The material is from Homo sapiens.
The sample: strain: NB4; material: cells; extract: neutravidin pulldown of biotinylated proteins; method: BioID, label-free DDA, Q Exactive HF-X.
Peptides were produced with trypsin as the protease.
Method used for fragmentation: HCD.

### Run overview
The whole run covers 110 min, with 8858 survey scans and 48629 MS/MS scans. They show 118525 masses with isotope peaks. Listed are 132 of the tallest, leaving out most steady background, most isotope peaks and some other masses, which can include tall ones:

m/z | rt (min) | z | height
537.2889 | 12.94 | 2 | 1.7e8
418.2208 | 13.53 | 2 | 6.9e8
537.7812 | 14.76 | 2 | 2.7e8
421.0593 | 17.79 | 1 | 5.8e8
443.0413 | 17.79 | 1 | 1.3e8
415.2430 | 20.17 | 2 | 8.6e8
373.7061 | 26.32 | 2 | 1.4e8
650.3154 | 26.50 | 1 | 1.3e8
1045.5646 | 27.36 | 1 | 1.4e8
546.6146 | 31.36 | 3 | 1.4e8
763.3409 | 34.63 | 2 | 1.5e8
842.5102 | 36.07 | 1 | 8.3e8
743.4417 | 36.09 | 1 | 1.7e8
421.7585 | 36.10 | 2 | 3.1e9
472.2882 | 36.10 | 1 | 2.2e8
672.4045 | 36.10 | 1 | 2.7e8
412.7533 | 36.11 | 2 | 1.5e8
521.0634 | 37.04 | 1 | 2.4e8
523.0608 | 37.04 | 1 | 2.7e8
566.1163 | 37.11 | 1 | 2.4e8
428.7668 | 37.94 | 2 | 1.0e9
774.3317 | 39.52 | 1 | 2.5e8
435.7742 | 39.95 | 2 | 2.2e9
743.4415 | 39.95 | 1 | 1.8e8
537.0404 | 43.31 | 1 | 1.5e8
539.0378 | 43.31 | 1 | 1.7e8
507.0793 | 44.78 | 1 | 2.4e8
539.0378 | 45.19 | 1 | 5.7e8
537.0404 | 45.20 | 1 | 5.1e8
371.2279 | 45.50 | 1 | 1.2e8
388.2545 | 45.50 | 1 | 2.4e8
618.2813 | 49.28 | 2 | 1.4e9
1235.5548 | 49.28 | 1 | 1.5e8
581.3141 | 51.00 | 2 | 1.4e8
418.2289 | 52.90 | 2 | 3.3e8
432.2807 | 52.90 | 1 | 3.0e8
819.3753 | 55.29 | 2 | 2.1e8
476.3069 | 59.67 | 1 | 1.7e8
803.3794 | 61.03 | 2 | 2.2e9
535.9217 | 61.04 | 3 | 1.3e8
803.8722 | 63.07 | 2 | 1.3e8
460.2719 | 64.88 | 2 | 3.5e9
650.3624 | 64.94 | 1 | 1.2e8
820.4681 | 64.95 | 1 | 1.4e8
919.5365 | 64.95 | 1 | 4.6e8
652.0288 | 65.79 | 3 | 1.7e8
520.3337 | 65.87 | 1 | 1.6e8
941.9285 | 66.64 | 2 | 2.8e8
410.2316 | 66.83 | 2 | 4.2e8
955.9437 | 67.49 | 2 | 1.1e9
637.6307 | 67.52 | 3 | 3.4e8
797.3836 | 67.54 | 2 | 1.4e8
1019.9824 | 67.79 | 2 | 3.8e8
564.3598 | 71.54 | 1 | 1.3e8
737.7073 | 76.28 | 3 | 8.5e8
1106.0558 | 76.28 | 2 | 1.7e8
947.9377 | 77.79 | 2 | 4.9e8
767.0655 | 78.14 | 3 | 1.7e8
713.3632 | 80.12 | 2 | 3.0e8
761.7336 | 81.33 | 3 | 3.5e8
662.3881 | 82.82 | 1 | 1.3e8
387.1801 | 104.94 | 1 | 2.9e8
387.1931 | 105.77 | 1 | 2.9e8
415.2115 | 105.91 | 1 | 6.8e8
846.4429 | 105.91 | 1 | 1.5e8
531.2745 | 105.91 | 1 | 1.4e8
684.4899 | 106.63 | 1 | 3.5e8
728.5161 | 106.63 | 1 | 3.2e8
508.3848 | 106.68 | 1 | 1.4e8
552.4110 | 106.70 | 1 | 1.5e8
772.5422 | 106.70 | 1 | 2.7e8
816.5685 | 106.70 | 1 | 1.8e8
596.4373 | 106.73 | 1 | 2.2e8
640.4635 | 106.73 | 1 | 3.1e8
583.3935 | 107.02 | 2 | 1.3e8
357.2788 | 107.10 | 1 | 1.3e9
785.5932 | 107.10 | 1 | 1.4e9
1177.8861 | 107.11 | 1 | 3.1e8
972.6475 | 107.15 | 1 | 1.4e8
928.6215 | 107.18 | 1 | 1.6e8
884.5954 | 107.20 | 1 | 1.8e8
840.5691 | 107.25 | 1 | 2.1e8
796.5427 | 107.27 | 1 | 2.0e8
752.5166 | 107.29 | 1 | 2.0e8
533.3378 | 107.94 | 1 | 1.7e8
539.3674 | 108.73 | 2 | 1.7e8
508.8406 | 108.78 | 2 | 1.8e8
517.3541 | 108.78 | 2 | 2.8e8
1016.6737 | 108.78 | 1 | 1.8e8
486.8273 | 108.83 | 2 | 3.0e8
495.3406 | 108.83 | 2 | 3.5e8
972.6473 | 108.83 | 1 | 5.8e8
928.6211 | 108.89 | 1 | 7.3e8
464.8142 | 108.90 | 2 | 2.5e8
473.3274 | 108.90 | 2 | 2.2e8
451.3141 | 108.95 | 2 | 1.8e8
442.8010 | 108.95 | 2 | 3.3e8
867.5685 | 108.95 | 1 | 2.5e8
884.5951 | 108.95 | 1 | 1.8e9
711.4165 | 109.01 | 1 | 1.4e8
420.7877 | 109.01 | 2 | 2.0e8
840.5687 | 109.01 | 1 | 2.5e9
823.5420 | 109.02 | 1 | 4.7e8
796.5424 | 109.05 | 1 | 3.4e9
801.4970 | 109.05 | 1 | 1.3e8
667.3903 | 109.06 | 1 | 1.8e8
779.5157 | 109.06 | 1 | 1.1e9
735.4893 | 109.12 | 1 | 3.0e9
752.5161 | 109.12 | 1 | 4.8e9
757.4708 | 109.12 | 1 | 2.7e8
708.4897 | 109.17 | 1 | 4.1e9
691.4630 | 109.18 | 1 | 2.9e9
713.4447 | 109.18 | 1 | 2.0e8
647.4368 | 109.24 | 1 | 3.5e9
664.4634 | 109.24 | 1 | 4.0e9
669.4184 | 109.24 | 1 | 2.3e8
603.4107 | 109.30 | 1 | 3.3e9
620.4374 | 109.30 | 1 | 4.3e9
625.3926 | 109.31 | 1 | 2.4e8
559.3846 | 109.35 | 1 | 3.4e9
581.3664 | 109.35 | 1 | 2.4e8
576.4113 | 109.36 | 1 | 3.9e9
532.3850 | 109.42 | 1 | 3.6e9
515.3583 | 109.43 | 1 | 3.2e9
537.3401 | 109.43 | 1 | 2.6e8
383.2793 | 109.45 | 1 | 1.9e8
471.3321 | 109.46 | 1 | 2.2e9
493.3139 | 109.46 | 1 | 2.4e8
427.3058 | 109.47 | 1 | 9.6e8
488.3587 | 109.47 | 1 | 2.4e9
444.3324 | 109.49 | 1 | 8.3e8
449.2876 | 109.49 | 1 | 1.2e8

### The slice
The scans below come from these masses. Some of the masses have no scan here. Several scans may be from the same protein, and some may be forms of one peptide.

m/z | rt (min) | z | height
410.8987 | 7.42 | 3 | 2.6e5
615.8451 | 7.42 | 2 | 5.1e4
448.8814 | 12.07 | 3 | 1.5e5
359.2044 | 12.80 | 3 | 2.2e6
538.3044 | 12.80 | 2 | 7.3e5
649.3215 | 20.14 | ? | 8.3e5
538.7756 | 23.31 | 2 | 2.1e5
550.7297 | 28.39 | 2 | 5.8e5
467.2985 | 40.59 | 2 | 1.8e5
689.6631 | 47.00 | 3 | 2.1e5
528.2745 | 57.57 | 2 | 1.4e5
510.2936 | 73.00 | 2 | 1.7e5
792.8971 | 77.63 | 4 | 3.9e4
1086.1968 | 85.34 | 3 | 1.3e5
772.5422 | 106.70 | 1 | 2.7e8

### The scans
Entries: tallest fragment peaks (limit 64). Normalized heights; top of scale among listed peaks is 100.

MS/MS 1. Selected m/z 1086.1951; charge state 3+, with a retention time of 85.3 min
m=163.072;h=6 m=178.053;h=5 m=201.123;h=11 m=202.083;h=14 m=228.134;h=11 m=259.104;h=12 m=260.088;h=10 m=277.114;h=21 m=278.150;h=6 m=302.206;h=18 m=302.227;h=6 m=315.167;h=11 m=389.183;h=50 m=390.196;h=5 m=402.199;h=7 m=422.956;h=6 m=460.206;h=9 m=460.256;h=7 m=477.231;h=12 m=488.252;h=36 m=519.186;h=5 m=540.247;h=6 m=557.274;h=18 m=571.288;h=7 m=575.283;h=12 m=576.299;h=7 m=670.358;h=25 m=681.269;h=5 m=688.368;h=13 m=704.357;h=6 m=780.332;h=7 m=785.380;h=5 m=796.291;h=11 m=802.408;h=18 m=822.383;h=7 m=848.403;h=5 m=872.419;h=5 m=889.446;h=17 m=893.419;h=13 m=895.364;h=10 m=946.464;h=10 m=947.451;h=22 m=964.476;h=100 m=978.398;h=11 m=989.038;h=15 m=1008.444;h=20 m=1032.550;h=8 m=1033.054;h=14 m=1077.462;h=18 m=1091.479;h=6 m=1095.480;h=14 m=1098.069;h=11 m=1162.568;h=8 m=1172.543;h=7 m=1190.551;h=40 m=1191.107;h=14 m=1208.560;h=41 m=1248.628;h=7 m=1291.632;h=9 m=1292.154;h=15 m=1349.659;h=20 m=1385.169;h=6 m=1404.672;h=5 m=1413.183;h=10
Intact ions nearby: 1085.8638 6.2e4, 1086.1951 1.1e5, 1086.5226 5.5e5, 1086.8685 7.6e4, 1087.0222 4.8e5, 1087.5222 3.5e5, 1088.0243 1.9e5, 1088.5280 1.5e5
Top hit: EVTTGADSN[Deamidated]GEMSPAELLHFQQQQALQVAR - favoured, 75%
Protein: Forkhead box protein P4 (FOXP4, Q8IVH2), if the peptide is right
Fragment annotation:
mz,ion
201.123,a2
989.038,y17++
1032.550,y18++
1033.054,y18++ iso1
1098.069,y19++
1172.543,b22++
1191.107,y21++
1248.628,y22++
1292.154,y23++
1349.659,y24++
1385.169,y25++
1404.672,y26-H2O++

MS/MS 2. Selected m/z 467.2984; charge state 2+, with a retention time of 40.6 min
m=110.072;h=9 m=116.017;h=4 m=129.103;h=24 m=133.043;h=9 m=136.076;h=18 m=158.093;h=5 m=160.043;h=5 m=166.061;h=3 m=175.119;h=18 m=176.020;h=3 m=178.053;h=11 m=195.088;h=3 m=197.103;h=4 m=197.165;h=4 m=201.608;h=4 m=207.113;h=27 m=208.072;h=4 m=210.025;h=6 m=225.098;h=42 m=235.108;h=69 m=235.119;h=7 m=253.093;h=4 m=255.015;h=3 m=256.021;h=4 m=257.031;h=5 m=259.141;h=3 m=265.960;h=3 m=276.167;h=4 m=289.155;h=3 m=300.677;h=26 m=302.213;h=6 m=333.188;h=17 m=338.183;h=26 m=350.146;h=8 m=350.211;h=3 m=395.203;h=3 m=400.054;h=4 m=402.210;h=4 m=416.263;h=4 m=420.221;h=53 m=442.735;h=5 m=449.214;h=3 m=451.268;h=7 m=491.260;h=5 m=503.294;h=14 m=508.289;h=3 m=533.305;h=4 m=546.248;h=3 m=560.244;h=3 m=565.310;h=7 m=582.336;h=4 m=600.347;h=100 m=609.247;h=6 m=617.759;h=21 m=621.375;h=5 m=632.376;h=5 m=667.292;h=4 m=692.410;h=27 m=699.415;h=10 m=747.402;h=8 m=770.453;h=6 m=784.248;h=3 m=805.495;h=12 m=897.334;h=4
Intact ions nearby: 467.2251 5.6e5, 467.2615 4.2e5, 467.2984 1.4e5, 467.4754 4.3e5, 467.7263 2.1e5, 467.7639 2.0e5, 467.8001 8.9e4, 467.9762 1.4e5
Top hit: KIAILGYR - secure, 99%
Protein: GTP-binding protein Rheb (RHEB, Q15382)
Fragment annotation:
mz,ion
136.076,immonium Y
158.093,y1-NH3
175.119,y1
338.183,y2
395.203,y3
491.260,y4-NH3
508.289,y4
621.375,y5
692.410,y6
805.495,y7
Apparently also in the isolation window: SHLLNC[Carbamidomethyl]C[Carbamidomethyl]PHDVLSGTR, 4+, precursor 467.22. Ions: b2 225.098, y2 276.167, y3 333.188, y4 420.221, b4 451.268, y5 533.305, b5 565.310, y6 632.376, y7 747.402

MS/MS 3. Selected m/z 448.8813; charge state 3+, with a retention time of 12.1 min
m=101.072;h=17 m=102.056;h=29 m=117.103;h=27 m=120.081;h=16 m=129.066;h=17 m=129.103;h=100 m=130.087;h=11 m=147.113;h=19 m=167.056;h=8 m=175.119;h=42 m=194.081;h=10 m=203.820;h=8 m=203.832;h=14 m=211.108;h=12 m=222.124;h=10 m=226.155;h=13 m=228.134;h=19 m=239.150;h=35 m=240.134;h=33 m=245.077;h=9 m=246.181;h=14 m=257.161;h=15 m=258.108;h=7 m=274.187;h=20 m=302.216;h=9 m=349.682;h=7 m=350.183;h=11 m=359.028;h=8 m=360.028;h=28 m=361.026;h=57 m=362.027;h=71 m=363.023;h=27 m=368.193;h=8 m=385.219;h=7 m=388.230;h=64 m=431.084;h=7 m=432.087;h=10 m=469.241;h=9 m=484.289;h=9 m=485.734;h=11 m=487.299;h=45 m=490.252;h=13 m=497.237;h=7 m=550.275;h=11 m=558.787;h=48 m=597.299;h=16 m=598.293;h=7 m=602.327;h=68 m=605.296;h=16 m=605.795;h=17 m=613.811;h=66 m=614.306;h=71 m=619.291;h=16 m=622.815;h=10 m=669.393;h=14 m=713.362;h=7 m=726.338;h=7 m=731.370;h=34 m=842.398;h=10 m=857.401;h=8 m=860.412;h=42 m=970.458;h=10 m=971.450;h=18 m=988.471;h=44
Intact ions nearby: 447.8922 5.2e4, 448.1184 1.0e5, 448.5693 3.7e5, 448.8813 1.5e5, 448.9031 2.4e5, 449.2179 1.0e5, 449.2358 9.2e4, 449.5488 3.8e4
Top hit: AGPKADGEEDEVK - probable, 90%
Protein: Spliceosome associated factor 3, U4/U6 recycling protein (SART3, Q15020)
Fragment annotation:
mz,ion
101.072,a2
102.056,immonium E
129.066,b2
129.103,y1-H2O
130.087,y1-NH3
147.113,y1
246.181,y2
490.252,y4
597.299,b7
619.291,y5
726.338,b8

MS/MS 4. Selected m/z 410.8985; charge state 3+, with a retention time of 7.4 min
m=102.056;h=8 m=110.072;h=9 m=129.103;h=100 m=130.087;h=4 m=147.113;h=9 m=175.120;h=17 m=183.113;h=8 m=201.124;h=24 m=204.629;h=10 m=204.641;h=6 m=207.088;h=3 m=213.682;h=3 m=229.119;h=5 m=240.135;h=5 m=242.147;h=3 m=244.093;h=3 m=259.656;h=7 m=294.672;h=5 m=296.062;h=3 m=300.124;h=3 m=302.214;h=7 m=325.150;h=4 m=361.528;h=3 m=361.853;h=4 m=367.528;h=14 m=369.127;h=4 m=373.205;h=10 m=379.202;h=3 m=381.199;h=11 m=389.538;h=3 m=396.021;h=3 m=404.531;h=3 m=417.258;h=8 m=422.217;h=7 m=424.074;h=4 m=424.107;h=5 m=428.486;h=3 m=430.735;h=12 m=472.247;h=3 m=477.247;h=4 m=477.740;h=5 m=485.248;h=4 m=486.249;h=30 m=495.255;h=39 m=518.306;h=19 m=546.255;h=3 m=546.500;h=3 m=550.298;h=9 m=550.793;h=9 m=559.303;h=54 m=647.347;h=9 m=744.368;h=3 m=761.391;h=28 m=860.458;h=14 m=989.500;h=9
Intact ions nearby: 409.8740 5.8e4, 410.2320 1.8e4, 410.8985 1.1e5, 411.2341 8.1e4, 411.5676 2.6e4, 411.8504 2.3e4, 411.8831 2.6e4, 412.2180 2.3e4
Top hit: IKEVNETNKR - secure, 99%
Protein: E3 ubiquitin-protein ligase TRIM33 (TRIM33, Q9UPN9)
Fragment annotation:
mz,ion
102.056,immonium E
175.120,y1
201.124,internal EV-CO
229.119,internal EV
244.093,internal NE
259.656,y4++
373.205,y9+++
381.199,y6++
417.258,y3
422.217,y7-NH3++
430.735,y7++
486.249,y8-H2O++
495.255,y8++
518.306,y4
550.298,y9-H2O++
550.793,y9-NH3++
559.303,y9++
647.347,y5
744.368,y6-NH3
761.391,y6
860.458,y7
989.500,y8

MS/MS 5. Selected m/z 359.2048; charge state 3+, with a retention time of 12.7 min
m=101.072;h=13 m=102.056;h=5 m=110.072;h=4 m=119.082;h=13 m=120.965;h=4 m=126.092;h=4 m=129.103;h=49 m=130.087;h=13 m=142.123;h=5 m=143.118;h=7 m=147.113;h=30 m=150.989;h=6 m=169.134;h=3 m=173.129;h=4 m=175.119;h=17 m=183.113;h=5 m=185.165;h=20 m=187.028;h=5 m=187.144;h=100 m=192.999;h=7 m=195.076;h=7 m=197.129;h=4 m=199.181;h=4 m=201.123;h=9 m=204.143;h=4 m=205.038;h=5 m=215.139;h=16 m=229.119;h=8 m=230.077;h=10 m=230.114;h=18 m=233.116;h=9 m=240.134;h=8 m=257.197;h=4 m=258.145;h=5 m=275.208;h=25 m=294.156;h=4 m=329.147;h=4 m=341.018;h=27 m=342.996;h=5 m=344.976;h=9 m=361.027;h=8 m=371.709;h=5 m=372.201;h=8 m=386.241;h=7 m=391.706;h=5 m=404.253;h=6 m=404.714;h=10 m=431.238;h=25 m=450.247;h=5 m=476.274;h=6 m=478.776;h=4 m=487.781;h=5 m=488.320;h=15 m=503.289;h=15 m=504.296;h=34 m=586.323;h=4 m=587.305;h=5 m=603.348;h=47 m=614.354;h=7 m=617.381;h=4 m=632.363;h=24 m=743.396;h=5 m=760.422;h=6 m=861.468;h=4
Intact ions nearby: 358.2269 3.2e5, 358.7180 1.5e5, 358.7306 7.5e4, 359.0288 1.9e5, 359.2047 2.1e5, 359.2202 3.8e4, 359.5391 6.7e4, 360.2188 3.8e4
Top hit: TLTQEVEKK - secure, 99%
Protein: ETS-related transcription factor Elf-1 (ELF1, P32519)
Fragment annotation:
mz,ion
101.072,immonium Q
102.056,immonium E
129.103,y1-H2O
130.087,y1-NH3
147.113,y1
187.144,a2
197.129,b2-H2O
215.139,b2
257.197,y2-H2O
275.208,y2
371.709,y6-H2O++
372.201,y6-NH3++
386.241,y3-H2O
404.253,y3
431.238,y7++
478.776,y8-H2O++
487.781,y8++
614.354,y5-H2O
632.363,y5
743.396,y6-NH3
760.422,y6
861.468,y7

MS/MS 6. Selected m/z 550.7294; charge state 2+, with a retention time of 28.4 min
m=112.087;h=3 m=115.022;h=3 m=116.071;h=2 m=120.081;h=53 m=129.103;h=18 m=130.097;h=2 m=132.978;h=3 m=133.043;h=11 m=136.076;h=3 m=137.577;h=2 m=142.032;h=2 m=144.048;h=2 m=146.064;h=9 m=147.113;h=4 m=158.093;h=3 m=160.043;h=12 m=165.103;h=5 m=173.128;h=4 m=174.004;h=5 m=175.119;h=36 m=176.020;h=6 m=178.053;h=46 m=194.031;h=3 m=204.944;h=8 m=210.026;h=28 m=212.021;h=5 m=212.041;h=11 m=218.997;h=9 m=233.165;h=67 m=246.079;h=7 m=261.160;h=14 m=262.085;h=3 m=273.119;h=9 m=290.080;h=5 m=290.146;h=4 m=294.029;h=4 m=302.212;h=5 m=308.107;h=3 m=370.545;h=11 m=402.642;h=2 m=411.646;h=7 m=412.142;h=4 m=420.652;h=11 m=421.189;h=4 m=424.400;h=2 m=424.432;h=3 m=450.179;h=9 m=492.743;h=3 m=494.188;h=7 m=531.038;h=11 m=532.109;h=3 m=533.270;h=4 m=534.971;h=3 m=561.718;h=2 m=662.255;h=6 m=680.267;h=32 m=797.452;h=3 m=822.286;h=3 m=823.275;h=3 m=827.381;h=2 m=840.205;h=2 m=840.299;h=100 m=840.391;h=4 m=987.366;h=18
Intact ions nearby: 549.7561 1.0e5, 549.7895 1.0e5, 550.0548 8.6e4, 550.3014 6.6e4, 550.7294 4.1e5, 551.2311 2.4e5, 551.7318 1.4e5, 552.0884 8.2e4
Top hit: LFC[Carbamidomethyl]ETC[Carbamidomethyl]DR - secure, 99%
Protein: E3 ubiquitin-protein ligase TRIM33 (TRIM33, Q9UPN9)
Fragment annotation:
mz,ion
112.087,immonium R-NH3
120.081,immonium F
133.043,immonium C(cam)
158.093,y1-NH3
175.119,y1
233.165,a2
261.160,b2
262.085,internal TC[Carbamidomethyl]
273.119,y2-NH3
290.080,internal C[Carbamidomethyl]E
290.146,y2
308.107,internal FC[Carbamidomethyl]
411.646,y6-H2O++
412.142,y6-NH3++
420.652,y6++
421.189,b3
450.179,y3
494.188,y7++
662.255,y5-H2O
680.267,y5
822.286,y6-H2O
823.275,y6-NH3
840.299,y6
987.366,y7

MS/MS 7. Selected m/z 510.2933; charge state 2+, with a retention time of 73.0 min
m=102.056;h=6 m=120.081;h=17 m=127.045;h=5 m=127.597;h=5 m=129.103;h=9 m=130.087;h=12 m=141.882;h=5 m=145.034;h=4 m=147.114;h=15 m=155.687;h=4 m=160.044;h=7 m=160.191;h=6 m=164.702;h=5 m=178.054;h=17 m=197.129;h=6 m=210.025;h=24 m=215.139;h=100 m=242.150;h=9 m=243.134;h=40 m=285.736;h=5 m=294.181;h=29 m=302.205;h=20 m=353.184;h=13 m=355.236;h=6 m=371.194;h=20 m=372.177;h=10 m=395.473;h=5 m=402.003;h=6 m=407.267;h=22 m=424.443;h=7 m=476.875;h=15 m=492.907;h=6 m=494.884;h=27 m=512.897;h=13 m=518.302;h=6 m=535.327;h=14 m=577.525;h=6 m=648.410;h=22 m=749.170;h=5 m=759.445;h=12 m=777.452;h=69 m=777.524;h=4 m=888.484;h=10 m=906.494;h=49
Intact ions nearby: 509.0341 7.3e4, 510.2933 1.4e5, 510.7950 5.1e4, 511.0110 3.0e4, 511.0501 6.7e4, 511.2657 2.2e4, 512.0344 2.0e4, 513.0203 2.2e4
Top hit: LEELQLFK - secure, 98%
Protein: Pseudouridylate synthase 7 homolog (PUS7, Q96PZ0) (or a close relative)
Fragment annotation:
mz,ion
102.056,immonium E
120.081,immonium F
129.103,y1-H2O
130.087,y1-NH3
147.114,y1
215.139,a2
242.150,internal LQ
243.134,b2
294.181,y2
353.184,internal ELQ-H2O
355.236,internal LQL
371.194,internal ELQ
372.177,b3
407.267,y3
518.302,y4-NH3
535.327,y4
648.410,y5
759.445,y6-H2O
777.452,y6
888.484,y7-H2O
906.494,y7

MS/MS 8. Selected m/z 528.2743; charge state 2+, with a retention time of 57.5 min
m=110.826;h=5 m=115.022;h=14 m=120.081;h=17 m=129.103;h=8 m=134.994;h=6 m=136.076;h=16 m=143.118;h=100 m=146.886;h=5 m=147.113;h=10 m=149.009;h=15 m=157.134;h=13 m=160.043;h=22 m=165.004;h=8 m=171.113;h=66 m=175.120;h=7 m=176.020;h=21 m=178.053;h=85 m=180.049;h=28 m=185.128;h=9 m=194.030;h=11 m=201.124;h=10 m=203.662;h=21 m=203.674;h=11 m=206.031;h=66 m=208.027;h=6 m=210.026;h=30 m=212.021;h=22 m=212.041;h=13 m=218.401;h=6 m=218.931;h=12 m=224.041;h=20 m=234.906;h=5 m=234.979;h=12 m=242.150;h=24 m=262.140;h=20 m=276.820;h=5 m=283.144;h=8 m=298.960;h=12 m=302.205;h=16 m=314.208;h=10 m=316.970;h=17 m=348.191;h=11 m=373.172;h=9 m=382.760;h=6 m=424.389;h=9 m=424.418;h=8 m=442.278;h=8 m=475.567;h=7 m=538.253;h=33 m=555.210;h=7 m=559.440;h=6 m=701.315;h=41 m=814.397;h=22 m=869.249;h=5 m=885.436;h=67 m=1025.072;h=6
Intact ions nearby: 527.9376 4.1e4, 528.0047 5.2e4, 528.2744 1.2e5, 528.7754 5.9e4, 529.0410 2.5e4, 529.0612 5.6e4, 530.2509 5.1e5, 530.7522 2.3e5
Top hit: AVALYFEDK - secure, 99%
Protein: E3 ubiquitin-protein ligase TRIM33 (TRIM33, Q9UPN9)
Fragment annotation:
mz,ion
120.081,immonium F
129.103,y1-H2O
136.076,immonium Y
143.118,a2
147.113,y1
157.134,internal AL-CO
171.113,b2
185.128,internal AL
242.150,b3
262.140,y2
348.191,internal ALY
373.172,y3-H2O
538.253,y4
555.210,internal YFED
701.315,y5
814.397,y6
885.436,y7

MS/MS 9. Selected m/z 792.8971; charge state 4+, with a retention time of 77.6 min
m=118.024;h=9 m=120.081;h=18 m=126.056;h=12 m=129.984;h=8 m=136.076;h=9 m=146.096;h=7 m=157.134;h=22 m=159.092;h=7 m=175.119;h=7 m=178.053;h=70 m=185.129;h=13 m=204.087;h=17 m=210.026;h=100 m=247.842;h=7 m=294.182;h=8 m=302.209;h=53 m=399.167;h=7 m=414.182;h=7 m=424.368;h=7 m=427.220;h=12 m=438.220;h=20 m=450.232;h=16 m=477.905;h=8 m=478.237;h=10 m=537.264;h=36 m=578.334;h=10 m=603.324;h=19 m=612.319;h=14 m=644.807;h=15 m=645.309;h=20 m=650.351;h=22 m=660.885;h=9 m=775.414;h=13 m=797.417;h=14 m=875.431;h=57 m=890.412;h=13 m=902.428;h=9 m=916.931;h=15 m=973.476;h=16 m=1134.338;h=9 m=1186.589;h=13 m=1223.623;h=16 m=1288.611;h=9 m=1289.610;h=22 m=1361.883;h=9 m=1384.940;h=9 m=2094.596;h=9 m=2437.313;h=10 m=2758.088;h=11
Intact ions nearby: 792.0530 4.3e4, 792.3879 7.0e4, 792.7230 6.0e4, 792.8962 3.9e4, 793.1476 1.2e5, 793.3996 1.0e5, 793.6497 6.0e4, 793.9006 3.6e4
Top hit: ALAEADSTKKEEETNSQLPSLEFLSSTSR - probable, 90%
Protein: Zinc finger and BTB domain-containing protein 3 (ZBTB3, Q9H5J0)
Fragment annotation:
mz,ion
120.081,immonium F
157.134,a2
175.119,y1
185.129,b2
427.220,internal PSLE
450.232,y4
537.264,y5
612.319,y11++
650.351,y6
797.417,y7
875.431,y16-NH3++
916.931,b17++
973.476,b18++
1186.589,b22++
1223.623,y11

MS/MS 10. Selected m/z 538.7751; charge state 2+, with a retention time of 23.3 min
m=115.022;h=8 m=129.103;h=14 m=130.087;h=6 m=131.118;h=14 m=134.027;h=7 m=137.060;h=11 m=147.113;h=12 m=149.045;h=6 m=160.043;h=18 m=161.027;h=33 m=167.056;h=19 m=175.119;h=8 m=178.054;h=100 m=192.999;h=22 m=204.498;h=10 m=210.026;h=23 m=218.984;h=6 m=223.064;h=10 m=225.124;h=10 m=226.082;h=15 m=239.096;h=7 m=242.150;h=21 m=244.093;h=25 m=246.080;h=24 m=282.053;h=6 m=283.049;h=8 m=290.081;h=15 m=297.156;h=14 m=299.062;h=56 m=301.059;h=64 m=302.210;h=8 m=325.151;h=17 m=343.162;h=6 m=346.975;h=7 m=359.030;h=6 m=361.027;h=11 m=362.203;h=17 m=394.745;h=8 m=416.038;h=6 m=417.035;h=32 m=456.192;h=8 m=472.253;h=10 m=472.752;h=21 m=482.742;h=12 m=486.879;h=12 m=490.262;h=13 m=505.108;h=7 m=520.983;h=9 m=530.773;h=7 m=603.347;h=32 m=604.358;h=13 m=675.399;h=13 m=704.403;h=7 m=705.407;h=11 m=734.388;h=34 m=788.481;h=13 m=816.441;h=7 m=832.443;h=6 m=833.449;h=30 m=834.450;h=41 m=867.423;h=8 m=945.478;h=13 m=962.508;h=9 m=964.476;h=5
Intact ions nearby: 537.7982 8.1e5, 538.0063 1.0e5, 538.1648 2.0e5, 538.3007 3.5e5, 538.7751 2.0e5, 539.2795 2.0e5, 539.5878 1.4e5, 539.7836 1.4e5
Top hit: ENVMLQSQK - secure, 99%
Protein: ETS-related transcription factor Elf-1 (ELF1, P32519)
Fragment annotation:
mz,ion
129.103,y1-H2O
130.087,y1-NH3
147.113,y1
226.082,b2-H2O
244.093,b2
325.151,b3-H2O
343.162,b3
362.203,y3
456.192,b4-H2O
472.253,y4-H2O
490.262,y4
603.347,y5
734.388,y6
833.449,y7

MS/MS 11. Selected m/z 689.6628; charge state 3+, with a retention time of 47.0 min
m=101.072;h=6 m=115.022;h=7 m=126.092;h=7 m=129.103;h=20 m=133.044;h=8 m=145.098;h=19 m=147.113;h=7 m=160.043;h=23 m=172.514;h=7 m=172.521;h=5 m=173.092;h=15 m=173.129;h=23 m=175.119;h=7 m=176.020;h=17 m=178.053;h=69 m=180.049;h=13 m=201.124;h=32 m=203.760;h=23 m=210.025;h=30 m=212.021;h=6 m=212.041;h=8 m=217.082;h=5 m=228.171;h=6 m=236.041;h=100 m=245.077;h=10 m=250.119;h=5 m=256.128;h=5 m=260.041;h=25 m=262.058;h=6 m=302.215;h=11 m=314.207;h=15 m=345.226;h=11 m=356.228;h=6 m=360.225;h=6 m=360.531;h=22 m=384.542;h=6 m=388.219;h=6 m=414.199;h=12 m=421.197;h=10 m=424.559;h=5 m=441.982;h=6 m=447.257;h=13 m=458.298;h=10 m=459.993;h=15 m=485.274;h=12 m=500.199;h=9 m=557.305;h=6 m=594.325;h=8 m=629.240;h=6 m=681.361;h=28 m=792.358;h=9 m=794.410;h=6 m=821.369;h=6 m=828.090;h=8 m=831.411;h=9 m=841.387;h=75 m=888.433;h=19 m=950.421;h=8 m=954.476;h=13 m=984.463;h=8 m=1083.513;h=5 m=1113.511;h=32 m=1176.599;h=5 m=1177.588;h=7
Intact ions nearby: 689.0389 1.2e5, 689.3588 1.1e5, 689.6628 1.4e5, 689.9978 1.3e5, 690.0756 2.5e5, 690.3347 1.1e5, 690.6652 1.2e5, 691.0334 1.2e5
Top hit: VKQEPGTEDEIC[Carbamidomethyl]SFSGGVK - secure, 99%
Protein: E3 ubiquitin-protein ligase TRIM33 (TRIM33, Q9UPN9)
Fragment annotation:
mz,ion
101.072,immonium Q
129.103,y1-H2O
133.044,immonium C(cam)
147.113,y1
228.171,b2
256.128,internal PGT
356.228,b3
360.225,y4
421.197,y8++
447.257,y5
485.274,b4
500.199,internal PGTED
594.325,y6
629.240,internal PGTEDE
681.361,y7
841.387,y8
954.476,y9
984.463,b9
1083.513,y10
1113.511,b10

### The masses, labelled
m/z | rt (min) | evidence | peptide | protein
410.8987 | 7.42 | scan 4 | IKEVNETNKR | TRIM33
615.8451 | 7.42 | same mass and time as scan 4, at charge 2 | IKEVNETNKR | TRIM33
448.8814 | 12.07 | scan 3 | AGPKADGEEDEVK | SART3
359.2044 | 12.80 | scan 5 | TLTQEVEKK | ELF1
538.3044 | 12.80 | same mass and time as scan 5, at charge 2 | TLTQEVEKK | ELF1
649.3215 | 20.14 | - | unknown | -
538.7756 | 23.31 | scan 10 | ENVMLQSQK | ELF1
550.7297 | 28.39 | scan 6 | LFC[Carbamidomethyl]ETC[Carbamidomethyl]DR | TRIM33
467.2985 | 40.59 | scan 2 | KIAILGYR | RHEB
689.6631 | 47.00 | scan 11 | VKQEPGTEDEIC[Carbamidomethyl]SFSGGVK | TRIM33
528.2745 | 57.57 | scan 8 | AVALYFEDK | TRIM33
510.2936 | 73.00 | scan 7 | LEELQLFK | PUS7 (or a close relative)
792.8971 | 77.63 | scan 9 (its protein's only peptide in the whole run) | ALAEADSTKKEEETNSQLPSLEFLSSTSR | ZBTB3 (rests on one peptide)
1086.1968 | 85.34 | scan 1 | EVTTGADSN[Deamidated]GEMSPAELLHFQQQQALQVAR (uncertain) | FOXP4, if the peptide is right
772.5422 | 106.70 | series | probably a PEG-type polymer or detergent, in a series 44.026 Da apart in neutral mass | -

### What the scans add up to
- Scans 4, 6, 8 and 11: 4 peptides of E3 ubiquitin-protein ligase TRIM33 (TRIM33, Q9UPN9). These scans cover residues 286-293, 348-357, 775-793 and 1068-1076 of its 1127 residues.
- Scans 5 and 10: 2 peptides of ETS-related transcription factor Elf-1 (ELF1, P32519). These scans cover residues 482-490 and 564-572 of its 619 residues.